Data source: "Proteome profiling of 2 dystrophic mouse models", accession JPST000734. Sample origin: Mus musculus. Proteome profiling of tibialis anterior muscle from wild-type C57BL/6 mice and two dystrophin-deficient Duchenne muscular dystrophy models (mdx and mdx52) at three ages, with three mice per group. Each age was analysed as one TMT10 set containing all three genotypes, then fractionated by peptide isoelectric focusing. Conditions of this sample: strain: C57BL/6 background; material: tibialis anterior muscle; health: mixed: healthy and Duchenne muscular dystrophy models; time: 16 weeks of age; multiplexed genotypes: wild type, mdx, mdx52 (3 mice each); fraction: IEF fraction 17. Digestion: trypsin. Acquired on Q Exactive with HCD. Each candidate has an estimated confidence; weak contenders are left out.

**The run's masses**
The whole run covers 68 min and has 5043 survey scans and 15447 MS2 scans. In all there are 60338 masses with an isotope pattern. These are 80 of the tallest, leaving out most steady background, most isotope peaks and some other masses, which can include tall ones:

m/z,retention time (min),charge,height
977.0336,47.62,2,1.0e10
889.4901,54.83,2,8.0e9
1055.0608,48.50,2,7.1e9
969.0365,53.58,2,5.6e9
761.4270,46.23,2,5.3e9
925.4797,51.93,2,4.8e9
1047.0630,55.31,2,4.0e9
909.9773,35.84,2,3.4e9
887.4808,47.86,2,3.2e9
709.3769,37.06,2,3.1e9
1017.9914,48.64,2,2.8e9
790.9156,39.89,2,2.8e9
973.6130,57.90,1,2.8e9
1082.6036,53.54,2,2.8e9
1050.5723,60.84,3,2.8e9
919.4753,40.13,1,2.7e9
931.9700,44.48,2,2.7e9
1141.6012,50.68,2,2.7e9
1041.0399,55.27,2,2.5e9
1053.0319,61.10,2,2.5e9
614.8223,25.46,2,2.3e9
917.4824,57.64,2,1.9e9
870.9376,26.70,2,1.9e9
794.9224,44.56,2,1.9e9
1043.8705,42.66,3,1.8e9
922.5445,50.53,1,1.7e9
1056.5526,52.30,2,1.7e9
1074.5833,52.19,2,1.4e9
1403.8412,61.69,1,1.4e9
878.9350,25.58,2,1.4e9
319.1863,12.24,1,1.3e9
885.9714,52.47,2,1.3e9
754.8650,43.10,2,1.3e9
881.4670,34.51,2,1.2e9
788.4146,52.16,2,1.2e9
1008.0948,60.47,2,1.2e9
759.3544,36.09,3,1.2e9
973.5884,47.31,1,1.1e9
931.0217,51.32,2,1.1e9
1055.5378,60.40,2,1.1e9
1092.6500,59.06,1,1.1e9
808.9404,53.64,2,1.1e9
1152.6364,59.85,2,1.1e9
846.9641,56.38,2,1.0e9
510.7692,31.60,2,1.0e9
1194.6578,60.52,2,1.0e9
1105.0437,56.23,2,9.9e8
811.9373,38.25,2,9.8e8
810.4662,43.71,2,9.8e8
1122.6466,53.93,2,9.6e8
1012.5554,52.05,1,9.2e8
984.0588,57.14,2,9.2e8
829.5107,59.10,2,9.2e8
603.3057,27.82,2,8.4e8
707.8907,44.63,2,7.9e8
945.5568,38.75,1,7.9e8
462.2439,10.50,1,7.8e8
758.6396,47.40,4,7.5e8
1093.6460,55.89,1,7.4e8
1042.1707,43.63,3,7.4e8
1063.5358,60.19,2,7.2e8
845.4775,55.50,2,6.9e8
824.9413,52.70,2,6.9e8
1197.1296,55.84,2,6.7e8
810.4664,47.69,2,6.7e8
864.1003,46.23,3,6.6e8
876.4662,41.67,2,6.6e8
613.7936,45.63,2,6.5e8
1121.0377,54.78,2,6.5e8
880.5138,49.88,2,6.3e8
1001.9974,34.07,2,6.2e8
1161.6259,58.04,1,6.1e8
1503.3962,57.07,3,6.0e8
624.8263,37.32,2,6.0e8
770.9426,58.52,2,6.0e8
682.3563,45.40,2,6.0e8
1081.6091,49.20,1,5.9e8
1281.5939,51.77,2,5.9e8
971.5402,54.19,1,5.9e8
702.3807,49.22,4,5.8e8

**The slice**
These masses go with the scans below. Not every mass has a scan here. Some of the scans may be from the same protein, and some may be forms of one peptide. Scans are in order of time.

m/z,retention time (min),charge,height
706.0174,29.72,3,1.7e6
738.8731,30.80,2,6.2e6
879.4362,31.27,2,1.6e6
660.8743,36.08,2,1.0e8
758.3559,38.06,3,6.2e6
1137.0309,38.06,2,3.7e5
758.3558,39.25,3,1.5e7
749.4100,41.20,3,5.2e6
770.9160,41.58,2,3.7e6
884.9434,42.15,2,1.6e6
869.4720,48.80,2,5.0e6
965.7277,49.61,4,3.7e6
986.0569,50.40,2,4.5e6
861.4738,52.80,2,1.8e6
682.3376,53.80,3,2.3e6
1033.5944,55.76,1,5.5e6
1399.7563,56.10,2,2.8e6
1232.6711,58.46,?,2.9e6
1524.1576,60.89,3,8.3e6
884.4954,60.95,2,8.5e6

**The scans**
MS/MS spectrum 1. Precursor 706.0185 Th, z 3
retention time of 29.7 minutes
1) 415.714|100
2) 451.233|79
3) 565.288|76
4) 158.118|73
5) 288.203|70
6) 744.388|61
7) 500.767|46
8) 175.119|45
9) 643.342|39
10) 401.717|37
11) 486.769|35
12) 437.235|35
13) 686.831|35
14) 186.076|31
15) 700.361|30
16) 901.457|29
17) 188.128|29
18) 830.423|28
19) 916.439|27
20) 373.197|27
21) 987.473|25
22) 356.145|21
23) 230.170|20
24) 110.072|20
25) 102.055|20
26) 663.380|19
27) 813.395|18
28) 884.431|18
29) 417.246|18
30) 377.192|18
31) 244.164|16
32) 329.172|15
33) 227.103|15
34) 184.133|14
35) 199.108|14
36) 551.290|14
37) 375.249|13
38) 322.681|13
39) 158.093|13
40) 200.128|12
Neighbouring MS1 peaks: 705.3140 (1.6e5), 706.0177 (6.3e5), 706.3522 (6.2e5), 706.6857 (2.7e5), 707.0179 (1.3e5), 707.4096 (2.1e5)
Call: [TMT6plex]-REEGEAVEAGDTPEELR (99%)
Matched peaks: 102.055 [imm(E)] | 158.093 [y1-NH3] | 175.119 [y1] | 199.108 [internal TP] | 227.103 [internal PE] | 230.170 [whole tag] | 288.203 [y2] | 322.681 [b3++] | 356.145 [internal PEE] | 415.714 [b5++] | 417.246 [y3] | 451.233 [b6++] | 500.767 [b7++] | 565.288 [b8++] | 643.342 [y5] | 686.831 [b11++] | 744.388 [y6] | 813.395 [b5-NH3] | 830.423 [b5] | 884.431 [b6-NH3] | 901.457 [b6] | 916.439 [y8] | 987.473 [y9]

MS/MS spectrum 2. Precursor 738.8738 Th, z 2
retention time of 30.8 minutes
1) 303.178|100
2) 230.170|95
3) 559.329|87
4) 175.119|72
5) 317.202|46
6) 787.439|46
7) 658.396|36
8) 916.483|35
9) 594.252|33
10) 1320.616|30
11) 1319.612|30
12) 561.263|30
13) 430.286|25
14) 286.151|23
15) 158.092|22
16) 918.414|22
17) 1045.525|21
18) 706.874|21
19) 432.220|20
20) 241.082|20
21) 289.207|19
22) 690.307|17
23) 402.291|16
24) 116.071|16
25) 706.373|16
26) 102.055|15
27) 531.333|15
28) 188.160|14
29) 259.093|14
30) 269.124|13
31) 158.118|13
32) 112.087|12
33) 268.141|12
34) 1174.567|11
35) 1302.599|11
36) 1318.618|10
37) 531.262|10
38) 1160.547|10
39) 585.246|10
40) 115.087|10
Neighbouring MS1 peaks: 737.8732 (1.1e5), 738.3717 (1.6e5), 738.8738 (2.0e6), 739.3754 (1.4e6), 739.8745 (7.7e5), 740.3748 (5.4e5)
Call: [TMT6plex]-SLEVEEEEQR (99%)
Matched peaks: 102.055 [imm(E)] | 112.087 [imm(R-NH3)] | 158.092 [y1-NH3] | 175.119 [y1] | 230.170 [whole tag] | 241.082 [internal EE-H2O] | 259.093 [internal EE] | 286.151 [y2-NH3] | 289.207 [a1] | 303.178 [y2] | 317.202 [b1] | 402.291 [a2] | 430.286 [b2] | 432.220 [y3] | 531.333 [a3] | 559.329 [b3] | 561.263 [y4] | 658.396 [b4] | 690.307 [y5] | 787.439 [b5] | 916.483 [b6] | 918.414 [y7] | 1045.525 [b7] | 1160.547 [y9] | 1174.567 [b8]

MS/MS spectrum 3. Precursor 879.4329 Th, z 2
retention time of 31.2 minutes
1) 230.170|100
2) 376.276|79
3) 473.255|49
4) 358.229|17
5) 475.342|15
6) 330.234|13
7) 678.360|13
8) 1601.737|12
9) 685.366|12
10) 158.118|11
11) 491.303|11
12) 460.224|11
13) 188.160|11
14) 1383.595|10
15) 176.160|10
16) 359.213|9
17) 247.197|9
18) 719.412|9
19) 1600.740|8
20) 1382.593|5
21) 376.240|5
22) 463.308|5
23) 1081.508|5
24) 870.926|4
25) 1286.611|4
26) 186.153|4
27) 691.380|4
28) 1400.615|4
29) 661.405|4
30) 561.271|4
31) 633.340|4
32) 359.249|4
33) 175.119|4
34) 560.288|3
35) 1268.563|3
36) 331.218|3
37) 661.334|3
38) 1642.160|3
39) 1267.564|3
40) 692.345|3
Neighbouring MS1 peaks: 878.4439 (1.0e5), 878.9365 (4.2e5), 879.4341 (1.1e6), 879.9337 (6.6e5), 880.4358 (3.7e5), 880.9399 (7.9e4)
Call: [TMT6plex]-QDSTW[Dioxidation]TSAEDK[TMT6plex] (85%)
Matched peaks: 230.170 [whole tag] | 330.234 [a1] | 358.229 [b1] | 359.249 [y1-NH3] | 376.276 [y1] | 473.255 [b2] | 491.303 [y2] | 560.288 [b3] | 633.340 [a4] | 661.334 [b4] | 691.380 [y4] | 870.926 [precursor-NH3++] | 1267.564 [b9] | 1268.563 [b9 isotope] | 1382.593 [b10]

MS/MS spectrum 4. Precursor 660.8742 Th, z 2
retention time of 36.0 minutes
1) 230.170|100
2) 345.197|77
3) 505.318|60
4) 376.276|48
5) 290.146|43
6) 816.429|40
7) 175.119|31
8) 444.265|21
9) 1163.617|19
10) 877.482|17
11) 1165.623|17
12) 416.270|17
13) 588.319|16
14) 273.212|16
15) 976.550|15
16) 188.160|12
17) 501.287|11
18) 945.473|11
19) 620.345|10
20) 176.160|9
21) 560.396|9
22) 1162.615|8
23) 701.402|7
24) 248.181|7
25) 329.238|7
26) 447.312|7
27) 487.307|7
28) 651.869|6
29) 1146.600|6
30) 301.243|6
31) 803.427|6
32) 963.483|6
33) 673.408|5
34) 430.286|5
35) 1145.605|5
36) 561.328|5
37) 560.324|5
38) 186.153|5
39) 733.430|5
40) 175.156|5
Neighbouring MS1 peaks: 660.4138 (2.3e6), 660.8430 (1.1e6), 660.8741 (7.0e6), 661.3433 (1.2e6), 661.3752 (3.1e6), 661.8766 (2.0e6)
Call: [TMT6plex]-DVGSLDEK[TMT6plex] (99%)
Matched peaks: 230.170 [whole tag] | 345.197 [b1] | 376.276 [y1] | 416.270 [a2] | 444.265 [b2] | 487.307 [y2-H2O] | 501.287 [b3] | 505.318 [y2] | 560.324 [a4] | 588.319 [b4] | 620.345 [y3] | 651.869 [precursor-H2O++] | 673.408 [a5] | 701.402 [b5] | 733.430 [y4] | 803.427 [y5-NH3] | 816.429 [b6] | 877.482 [y6] | 945.473 [b7] | 976.550 [y7]

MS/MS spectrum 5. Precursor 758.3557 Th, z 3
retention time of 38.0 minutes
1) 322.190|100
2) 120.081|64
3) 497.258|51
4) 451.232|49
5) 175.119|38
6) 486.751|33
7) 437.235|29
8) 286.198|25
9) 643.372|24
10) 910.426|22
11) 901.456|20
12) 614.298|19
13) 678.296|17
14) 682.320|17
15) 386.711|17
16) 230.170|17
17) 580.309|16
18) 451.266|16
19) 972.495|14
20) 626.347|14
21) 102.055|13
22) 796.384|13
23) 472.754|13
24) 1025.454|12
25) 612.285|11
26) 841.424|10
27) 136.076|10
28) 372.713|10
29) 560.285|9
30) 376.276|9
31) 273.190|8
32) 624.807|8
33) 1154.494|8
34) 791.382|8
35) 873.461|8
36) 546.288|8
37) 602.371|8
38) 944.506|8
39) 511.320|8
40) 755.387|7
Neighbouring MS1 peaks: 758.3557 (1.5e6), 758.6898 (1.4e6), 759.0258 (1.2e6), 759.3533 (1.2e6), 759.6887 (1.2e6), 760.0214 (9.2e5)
Call: [TMT6plex]-RAADEEAFEDNSEEYIR (99%)
Matched peaks: 102.055 [imm(E)] | 120.081 [imm(F)] | 136.076 [imm(Y)] | 175.119 [y1] | 230.170 [whole tag] | 322.190 [b4++] | 386.711 [b5++] | 451.232 [b6++] | 451.266 [y3] | 486.751 [b7++] | 511.320 [b3-NH3] | 560.285 [b8++] | 580.309 [y4] | 624.807 [b9++] | 626.347 [b4-NH3] | 643.372 [b4] | 678.296 [y11-NH3++] | 682.320 [b10++] | 755.387 [b5-NH3] | 796.384 [y6] | 873.461 [a6] | 901.456 [b6] | 910.426 [y7] | 944.506 [a7] | 972.495 [b7] | 1025.454 [y8] | 1154.494 [y9]

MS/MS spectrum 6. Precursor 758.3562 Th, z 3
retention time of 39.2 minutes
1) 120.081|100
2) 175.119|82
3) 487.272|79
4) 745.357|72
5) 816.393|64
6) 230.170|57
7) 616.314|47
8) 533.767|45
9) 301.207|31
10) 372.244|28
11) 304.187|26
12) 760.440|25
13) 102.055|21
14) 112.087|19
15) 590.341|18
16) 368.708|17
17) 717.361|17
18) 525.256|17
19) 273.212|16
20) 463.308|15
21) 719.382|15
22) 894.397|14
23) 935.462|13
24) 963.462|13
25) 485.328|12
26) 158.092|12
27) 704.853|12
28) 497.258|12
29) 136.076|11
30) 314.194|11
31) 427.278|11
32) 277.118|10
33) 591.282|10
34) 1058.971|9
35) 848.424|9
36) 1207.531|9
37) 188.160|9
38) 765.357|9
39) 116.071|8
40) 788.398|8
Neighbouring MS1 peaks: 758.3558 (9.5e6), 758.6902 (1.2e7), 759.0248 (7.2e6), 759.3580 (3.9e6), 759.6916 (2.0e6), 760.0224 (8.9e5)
Call: [TMT6plex]-AADEEAFEDNSEEYIRR (99%)
Matched peaks: 102.055 [imm(E)] | 112.087 [imm(R-NH3)] | 120.081 [imm(F)] | 136.076 [imm(Y)] | 158.092 [y1-NH3] | 175.119 [y1] | 230.170 [whole tag] | 273.212 [a1] | 277.118 [internal FE] | 301.207 [b1] | 304.187 [y4++] | 314.194 [y2-NH3] | 368.708 [y5++] | 372.244 [b2] | 427.278 [y3-NH3] | 487.272 [b3] | 525.256 [y8-NH3++] | 533.767 [y8++] | 590.341 [y4-NH3] | 591.282 [y9++] | 616.314 [b4] | 717.361 [a5] | 719.382 [y5-NH3] | 745.357 [b5] | 788.398 [a6] | 816.393 [b6] | 848.424 [y6-NH3] | 935.462 [y7-NH3] | 963.462 [b7] | 1207.531 [b9]

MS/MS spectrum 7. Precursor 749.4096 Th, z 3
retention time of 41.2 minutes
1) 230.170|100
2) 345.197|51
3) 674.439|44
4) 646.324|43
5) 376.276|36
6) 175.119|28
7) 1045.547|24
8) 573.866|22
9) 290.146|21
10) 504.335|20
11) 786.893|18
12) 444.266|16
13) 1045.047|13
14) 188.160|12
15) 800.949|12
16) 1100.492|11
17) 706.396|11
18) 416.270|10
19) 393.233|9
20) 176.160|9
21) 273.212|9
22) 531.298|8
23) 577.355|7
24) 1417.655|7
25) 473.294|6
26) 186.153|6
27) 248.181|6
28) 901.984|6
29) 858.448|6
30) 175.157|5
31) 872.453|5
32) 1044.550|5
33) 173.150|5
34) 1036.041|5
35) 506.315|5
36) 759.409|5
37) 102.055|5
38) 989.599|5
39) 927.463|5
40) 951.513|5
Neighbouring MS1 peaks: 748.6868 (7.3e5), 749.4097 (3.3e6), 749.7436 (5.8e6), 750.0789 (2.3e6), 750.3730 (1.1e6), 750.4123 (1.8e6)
Call: [TMT6plex]-DVSDIED[Dehydrated]DK[TMT6plex]DGIQK[TMT6plex] (40%) / [TMT6plex]-DVSDIEDD[Dehydrated]K[TMT6plex]DGIQK[TMT6plex] (40%) / [TMT6plex]-DVSDIE[Dehydrated]DDK[TMT6plex]DGIQK[TMT6plex] (5%)
Matched peaks under the best match: 102.055 [imm(E)] | 230.170 [whole tag] | 345.197 [b1] | 376.276 [y1] | 416.270 [a2] | 444.266 [b2] | 473.294 [internal DK[TMT6plex]] | 504.335 [y2] | 531.298 [b3] | 573.866 [y6++] | 646.324 [b4] | 674.439 [y4] | 759.409 [b5] | 786.893 [b10++] | 800.949 [y10++] | 901.984 [y12++] | 927.463 [b13-NH3++] | 951.513 [y13++] | 1100.492 [b8]

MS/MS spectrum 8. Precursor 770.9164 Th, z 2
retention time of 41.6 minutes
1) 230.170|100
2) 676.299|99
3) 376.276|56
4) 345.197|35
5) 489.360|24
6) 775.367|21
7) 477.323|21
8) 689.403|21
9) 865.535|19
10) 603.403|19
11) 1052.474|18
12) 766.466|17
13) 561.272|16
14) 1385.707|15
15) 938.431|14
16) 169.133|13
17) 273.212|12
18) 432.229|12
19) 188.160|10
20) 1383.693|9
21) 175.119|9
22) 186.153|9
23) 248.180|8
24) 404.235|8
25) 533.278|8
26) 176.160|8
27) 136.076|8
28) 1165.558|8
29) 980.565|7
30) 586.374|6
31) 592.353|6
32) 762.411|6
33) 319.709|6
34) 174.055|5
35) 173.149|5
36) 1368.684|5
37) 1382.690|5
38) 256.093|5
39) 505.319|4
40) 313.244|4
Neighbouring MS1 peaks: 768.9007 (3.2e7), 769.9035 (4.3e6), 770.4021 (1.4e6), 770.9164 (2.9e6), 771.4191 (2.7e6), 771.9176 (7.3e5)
Call: [TMT6plex]-DSEDVYNLK[TMT6plex] (99%)
Matched peaks: 136.076 [imm(Y)] | 230.170 [whole tag] | 345.197 [b1] | 376.276 [y1] | 404.235 [a2] | 432.229 [b2] | 489.360 [y2] | 533.278 [a3] | 561.272 [b3] | 586.374 [y3-NH3] | 603.403 [y3] | 676.299 [b4] | 762.411 [precursor-NH3++] | 766.466 [y4] | 775.367 [b5] | 865.535 [y5] | 938.431 [b6] | 980.565 [y6] | 1052.474 [b7] | 1165.558 [b8]

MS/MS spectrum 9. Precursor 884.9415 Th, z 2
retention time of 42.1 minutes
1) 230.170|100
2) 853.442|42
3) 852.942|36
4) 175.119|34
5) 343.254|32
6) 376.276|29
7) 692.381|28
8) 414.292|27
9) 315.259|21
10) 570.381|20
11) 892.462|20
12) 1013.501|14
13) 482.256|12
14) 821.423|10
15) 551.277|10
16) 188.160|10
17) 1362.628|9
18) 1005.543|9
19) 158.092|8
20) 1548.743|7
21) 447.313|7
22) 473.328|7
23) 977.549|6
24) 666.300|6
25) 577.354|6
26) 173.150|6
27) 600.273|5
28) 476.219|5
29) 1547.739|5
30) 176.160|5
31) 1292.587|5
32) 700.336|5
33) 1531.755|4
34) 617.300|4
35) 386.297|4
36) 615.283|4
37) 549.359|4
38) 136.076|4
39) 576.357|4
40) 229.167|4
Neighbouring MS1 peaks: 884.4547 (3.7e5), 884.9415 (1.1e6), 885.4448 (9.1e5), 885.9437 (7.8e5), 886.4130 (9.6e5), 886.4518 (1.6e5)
Call: [TMT6plex]-LAYDEAIM[Oxidation]AQQDR (99%)
Matched peaks: 136.076 [imm(Y)] | 158.092 [y1-NH3] | 175.119 [y1] | 230.170 [whole tag] | 315.259 [a1] | 343.254 [b1] | 386.297 [a2] | 414.292 [b2] | 549.359 [a3] | 577.354 [b3] | 600.273 [y5-NH3] | 617.300 [y5] | 692.381 [b4] | 700.336 [y6-CH4SO] | 821.423 [b5] | 852.942 [precursor-CH4SO++] | 853.442 [precursor-CH4SO++ isotope] | 892.462 [b6] | 977.549 [a7] | 1005.543 [b7] | 1013.501 [y9-CH4SO] | 1362.628 [y12-CH4SO]

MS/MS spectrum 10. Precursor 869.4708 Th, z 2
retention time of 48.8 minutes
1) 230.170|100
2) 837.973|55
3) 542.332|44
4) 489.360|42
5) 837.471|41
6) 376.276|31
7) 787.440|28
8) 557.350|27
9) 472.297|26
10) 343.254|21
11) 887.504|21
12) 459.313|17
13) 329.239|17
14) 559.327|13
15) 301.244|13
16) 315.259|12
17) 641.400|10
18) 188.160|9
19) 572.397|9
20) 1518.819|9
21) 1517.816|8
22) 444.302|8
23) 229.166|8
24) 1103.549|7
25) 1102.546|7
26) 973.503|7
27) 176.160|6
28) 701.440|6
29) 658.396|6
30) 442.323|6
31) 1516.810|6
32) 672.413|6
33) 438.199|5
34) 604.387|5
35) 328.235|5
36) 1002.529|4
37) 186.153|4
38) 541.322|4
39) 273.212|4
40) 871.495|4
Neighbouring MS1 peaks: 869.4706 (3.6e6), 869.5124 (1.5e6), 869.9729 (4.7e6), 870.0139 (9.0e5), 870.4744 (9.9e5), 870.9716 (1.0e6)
Call: [TMT6plex]-LESLDGEELM[Oxidation]K[TMT6plex] (98%)
Matched peaks: 230.170 [whole tag] | 315.259 [a1] | 343.254 [b1] | 376.276 [y1] | 444.302 [a2] | 459.313 [y2-CH4SO] | 472.297 [b2] | 541.322 [b3-H2O] | 559.327 [b3] | 572.397 [y3-CH4SO] | 672.413 [b4] | 701.440 [y4-CH4SO] | 787.440 [b5] | 837.471 [precursor-CH4SO++] | 837.973 [precursor-CH4SO++ isotope] | 887.504 [y6-CH4SO] | 973.503 [b7] | 1002.529 [y7-CH4SO] | 1102.546 [b8] | 1103.549 [b8 isotope]

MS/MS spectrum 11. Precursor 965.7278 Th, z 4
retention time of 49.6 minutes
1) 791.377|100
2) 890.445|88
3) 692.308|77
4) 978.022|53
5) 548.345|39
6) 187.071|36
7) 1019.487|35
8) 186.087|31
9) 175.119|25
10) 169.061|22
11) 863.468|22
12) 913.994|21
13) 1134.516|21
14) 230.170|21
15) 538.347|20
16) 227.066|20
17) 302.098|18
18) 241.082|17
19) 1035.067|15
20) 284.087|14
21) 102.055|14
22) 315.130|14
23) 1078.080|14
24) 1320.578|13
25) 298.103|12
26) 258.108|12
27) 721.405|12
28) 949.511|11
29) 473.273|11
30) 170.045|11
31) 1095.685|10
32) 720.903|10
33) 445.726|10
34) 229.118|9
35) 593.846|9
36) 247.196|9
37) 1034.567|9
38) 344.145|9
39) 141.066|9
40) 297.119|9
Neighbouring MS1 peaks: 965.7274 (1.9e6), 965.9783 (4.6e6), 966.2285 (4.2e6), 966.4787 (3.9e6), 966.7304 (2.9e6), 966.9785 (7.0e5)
Call: [TMT6plex]-W[Dioxidation]EDVVEDGEGQEASLGATGVETEDK[TMT6plex]AELHLR (85%)
Matched peaks: 102.055 [imm(E)] | 169.061 [internal GE-H2O] | 175.119 [y1] | 186.087 [internal GQ] | 187.071 [internal GE] | 229.118 [internal VE] | 230.170 [whole tag] | 258.108 [internal QE] | 284.087 [internal EDG-H2O] | 297.119 [internal EGQ-H2O] | 302.098 [internal EDG] | 315.130 [internal EGQ] | 344.145 [internal EDV] | 538.347 [y4] | 548.345 [y7++] | 692.308 [b3] | 720.903 [y10++] | 721.405 [y6-NH3] | 791.377 [b4] | 863.468 [y13++] | 890.445 [b5] | 913.994 [y14++] | 949.511 [y15++] | 978.022 [y16++] | 1019.487 [b6] | 1034.567 [y17++] | 1035.067 [y17++ isotope] | 1078.080 [y18++] | 1095.685 [y7] | 1134.516 [b7] | 1320.578 [b9]

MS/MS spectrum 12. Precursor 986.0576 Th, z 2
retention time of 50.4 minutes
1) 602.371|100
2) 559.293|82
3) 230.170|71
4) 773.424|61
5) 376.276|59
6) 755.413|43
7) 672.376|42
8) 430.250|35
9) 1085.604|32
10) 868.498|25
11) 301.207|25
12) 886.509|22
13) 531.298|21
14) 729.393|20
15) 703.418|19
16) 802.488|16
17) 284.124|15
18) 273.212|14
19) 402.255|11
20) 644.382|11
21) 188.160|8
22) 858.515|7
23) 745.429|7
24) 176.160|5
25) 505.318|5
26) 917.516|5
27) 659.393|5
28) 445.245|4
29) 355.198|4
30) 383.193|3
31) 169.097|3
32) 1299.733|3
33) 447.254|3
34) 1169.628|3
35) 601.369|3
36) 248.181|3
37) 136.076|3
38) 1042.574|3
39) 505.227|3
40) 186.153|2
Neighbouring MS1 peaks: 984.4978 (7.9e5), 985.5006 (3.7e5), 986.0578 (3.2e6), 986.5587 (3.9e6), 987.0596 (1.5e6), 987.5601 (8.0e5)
Call: [TMT6plex]-AEEITIPADVTPEK[TMT6plex] (99%)
Matched peaks: 169.097 [internal PA] | 230.170 [whole tag] | 273.212 [a1] | 284.124 [internal PAD] | 301.207 [b1] | 376.276 [y1] | 383.193 [internal PADV] | 402.255 [a2] | 430.250 [b2] | 505.318 [y2] | 531.298 [a3] | 559.293 [b3] | 602.371 [y3] | 644.382 [a4] | 672.376 [b4] | 703.418 [y4] | 745.429 [a5] | 755.413 [b5-H2O] | 773.424 [b5] | 802.488 [y5] | 858.515 [a6] | 868.498 [b6-H2O] | 886.509 [b6] | 917.516 [y6] | 1085.604 [y8] | 1169.628 [b9] | 1299.733 [y10]

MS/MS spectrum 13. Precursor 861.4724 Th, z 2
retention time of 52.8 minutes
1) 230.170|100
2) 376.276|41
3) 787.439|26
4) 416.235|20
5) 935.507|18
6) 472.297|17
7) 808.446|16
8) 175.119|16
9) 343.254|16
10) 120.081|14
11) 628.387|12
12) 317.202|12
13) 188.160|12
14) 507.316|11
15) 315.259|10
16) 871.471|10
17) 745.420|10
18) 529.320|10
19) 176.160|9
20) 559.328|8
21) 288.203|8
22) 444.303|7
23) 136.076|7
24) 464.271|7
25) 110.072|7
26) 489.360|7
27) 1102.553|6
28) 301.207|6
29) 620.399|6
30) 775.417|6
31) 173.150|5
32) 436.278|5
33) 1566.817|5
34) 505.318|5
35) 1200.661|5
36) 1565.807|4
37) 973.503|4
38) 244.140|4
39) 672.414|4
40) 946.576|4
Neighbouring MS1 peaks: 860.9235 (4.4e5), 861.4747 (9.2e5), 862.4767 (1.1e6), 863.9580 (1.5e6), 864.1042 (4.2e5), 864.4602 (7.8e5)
Relative to scan 10, the neutral mass is about 16.00 Da lighter. Recurring here: scan 10's b1, b2, b3, b4, b5, b7, b8 and y1.
Call: [TMT6plex]-LESLDGEELMK[TMT6plex] (99%)
Matched peaks: 230.170 [whole tag] | 315.259 [a1] | 343.254 [b1] | 376.276 [y1] | 444.303 [a2] | 472.297 [b2] | 507.316 [y2] | 559.328 [b3] | 620.399 [y3] | 672.414 [b4] | 787.439 [b5] | 935.507 [y6] | 973.503 [b7] | 1102.553 [b8]

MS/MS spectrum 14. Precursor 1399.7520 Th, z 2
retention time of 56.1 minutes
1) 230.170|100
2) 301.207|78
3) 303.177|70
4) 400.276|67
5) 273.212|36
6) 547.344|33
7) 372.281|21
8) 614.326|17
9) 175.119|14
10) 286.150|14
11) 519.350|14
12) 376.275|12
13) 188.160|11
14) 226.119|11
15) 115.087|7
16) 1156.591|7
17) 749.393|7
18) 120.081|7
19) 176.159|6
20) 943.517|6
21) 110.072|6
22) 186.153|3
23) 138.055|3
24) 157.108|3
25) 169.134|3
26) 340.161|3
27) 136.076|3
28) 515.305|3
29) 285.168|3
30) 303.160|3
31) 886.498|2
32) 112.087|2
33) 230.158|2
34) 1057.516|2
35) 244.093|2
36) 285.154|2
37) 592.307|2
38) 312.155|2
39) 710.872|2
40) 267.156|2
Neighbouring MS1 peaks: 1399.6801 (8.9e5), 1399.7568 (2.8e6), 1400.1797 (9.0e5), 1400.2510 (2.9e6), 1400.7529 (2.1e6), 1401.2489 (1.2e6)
Call: [TMT6plex]-AVFPQNGLVVSSVDVQSVEPVDQR (90%)
Matched peaks: 112.087 [imm(R-NH3)] | 120.081 [imm(F)] | 157.108 [y1-H2O] | 175.119 [y1] | 226.119 [internal PQ] | 230.170 [whole tag] | 244.093 [internal DQ] | 273.212 [a1] | 285.154 [internal NGL] | 285.168 [y2-H2O] | 286.150 [y2-NH3] | 301.207 [b1] | 303.177 [y2] | 312.155 [internal PVD] | 340.161 [internal PQN] | 372.281 [a2] | 400.276 [b2] | 519.350 [a3] | 547.344 [b3] | 614.326 [y5] | 886.498 [b6] | 943.517 [b7] | 1156.591 [y10]

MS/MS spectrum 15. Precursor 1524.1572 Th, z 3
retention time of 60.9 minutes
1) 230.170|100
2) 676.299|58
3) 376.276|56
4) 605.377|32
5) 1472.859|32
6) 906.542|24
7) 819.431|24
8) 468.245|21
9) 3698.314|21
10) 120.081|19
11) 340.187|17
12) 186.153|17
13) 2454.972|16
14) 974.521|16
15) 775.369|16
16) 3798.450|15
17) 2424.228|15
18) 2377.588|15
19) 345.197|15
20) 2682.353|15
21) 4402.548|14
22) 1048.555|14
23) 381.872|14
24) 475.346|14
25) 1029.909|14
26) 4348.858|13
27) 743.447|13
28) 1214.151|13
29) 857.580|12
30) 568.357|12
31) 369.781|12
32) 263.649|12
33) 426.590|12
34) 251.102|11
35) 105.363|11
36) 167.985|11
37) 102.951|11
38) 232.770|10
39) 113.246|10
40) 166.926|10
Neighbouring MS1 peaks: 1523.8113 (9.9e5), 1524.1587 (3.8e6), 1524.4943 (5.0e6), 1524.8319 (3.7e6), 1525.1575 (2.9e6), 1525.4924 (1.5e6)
Call: [TMT6plex]-DSEDVYNLK[TMT6plex]N[Deamidated]PTLFIFAENDTVIPLEQVSTLTQK[TMT6plex] (45%) / [TMT6plex]-DSEDVYN[Deamidated]LK[TMT6plex]NPTLFIFAENDTVIPLEQVSTLTQK[TMT6plex] (35%)
Matched peaks under the best match: 120.081 [imm(F)] | 230.170 [whole tag] | 340.187 [internal PLE] | 345.197 [b1] | 376.276 [y1] | 468.245 [internal PLEQ] | 605.377 [y3] | 676.299 [b4] | 775.369 [b5] | 819.431 [b10++] | 906.542 [y6] | 1048.555 [b14++] | 1214.151 [b17++] | 1472.859 [y11]

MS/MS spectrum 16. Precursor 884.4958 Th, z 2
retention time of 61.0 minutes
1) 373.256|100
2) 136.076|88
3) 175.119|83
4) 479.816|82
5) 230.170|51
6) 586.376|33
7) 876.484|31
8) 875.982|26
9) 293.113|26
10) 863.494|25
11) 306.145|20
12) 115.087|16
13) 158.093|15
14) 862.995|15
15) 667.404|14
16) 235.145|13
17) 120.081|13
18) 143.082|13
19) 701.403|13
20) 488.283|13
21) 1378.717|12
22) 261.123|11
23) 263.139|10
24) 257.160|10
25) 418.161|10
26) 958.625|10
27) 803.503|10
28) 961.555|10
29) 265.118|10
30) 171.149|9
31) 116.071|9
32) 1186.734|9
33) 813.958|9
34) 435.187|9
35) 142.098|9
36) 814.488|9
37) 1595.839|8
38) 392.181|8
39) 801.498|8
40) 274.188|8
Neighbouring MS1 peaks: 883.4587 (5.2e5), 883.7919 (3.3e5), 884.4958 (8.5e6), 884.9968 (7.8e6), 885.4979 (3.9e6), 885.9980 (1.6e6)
Call: unknown

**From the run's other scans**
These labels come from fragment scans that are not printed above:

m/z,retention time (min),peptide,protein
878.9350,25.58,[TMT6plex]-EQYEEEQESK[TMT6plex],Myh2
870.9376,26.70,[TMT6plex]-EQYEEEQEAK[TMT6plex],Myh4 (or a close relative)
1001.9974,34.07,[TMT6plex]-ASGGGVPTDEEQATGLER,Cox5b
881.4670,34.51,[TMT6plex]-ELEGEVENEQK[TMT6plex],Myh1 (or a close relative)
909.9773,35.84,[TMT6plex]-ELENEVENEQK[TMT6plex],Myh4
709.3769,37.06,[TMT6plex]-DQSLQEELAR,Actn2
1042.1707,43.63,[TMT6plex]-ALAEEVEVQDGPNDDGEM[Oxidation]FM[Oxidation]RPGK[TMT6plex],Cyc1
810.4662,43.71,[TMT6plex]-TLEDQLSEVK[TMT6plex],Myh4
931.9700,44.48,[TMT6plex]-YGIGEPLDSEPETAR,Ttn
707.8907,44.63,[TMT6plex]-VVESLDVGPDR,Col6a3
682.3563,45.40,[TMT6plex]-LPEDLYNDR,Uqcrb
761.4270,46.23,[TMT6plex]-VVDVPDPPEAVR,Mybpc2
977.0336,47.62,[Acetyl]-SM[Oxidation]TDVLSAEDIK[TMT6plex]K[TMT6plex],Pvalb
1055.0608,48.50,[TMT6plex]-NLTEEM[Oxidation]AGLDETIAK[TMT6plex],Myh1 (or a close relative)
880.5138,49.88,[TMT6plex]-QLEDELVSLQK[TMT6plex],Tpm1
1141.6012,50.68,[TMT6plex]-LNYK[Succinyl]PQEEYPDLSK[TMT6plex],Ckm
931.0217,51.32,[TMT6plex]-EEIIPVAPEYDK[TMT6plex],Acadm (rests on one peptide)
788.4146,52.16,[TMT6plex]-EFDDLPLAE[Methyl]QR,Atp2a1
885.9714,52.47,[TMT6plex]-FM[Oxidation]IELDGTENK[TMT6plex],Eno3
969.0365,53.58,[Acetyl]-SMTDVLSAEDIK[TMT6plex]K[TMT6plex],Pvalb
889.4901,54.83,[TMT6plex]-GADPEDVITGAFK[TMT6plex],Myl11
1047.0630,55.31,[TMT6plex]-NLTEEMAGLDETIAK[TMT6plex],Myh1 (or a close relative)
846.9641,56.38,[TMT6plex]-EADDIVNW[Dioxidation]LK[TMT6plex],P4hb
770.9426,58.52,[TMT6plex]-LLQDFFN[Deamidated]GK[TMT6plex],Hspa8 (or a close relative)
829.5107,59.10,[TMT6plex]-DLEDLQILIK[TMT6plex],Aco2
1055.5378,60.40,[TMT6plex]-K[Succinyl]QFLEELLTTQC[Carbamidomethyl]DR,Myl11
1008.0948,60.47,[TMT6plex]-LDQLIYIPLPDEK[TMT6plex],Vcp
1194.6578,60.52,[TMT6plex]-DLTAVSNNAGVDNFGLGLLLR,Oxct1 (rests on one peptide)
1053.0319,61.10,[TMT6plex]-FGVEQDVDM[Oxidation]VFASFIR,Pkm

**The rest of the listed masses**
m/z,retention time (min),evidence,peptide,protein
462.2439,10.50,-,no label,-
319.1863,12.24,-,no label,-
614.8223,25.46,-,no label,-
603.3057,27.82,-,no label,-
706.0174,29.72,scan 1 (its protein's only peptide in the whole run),[TMT6plex]-REEGEAVEAGDTPEELR,Ptpn23 (rests on one peptide)
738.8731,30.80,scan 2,[TMT6plex]-SLEVEEEEQR,Nes
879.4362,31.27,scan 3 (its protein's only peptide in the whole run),[TMT6plex]-QDSTW[Dioxidation]TSAEDK[TMT6plex],Cr1l (rests on one peptide)
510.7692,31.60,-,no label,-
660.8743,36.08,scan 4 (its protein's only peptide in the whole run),[TMT6plex]-DVGSLDEK[TMT6plex],S100a13 (rests on one peptide)
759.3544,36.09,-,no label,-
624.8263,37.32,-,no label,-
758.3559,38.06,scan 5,[TMT6plex]-RAADEEAFEDNSEEYIR,Cse1l
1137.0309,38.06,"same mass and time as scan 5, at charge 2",[TMT6plex]-RAADEEAFEDNSEEYIR,Cse1l
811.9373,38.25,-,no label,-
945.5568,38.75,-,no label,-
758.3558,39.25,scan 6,[TMT6plex]-AADEEAFEDNSEEYIRR,Cse1l
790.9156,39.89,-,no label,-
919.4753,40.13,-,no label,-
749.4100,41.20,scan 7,[TMT6plex]-DVSDIED[Dehydrated]DK[TMT6plex]DGIQK[TMT6plex] (site uncertain),Hk2
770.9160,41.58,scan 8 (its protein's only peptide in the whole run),[TMT6plex]-DSEDVYNLK[TMT6plex],Cmbl (rests on one peptide)
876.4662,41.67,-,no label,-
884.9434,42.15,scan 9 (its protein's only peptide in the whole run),[TMT6plex]-LAYDEAIM[Oxidation]AQQDR,Otub1 (rests on one peptide)
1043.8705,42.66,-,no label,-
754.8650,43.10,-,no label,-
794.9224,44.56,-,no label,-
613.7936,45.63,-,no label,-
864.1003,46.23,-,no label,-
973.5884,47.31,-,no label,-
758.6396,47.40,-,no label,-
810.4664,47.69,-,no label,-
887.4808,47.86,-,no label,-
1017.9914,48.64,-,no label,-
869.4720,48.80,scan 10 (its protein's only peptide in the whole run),[TMT6plex]-LESLDGEELM[Oxidation]K[TMT6plex],Armh3 (rests on one peptide)
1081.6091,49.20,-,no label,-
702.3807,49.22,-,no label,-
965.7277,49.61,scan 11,[TMT6plex]-W[Dioxidation]EDVVEDGEGQEASLGATGVETEDK[TMT6plex]AELHLR,Nes
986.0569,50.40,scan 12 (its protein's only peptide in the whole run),[TMT6plex]-AEEITIPADVTPEK[TMT6plex],Rhot2 (rests on one peptide)
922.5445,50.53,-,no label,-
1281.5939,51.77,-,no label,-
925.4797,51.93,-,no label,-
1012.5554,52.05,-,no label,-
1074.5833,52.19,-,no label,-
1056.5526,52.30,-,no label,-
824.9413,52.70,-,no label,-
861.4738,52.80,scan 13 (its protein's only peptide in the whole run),[TMT6plex]-LESLDGEELMK[TMT6plex],Armh3 (rests on one peptide)
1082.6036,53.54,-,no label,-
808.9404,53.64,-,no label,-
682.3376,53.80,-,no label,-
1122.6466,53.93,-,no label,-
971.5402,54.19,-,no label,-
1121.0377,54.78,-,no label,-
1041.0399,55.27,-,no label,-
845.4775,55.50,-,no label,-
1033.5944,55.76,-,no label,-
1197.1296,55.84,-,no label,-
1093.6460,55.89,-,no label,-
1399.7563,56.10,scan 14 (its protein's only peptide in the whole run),[TMT6plex]-AVFPQNGLVVSSVDVQSVEPVDQR,Mvp (rests on one peptide)
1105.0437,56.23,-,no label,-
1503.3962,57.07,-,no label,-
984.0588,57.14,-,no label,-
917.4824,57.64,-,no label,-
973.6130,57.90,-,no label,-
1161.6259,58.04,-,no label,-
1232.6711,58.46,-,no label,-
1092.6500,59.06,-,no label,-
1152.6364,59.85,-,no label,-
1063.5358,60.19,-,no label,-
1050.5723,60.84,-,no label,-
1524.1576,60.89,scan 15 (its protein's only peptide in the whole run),[TMT6plex]-DSEDVYNLK[TMT6plex]N[Deamidated]PTLFIFAENDTVIPLEQVSTLTQK[TMT6plex] (site uncertain),Cmbl (rests on one peptide)
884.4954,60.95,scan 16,no label,-
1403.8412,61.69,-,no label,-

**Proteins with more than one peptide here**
- Scans 2 and 11: 2 peptides of Nestin (Nes, Q6P5H2). These scans cover residues 862-871 and 1233-1263 of its 1864 residues.
- Scans 5 and 6: 2 peptides of Exportin-2 (Cse1l, Q9ERK4). These scans cover residues 355-372 of its 971 residues.
- Scans 8 and 15: 2 peptides of Carboxymethylenebutenolidase homolog (Cmbl, Q8R1G2). These scans cover residues 160-193 of its 245 residues.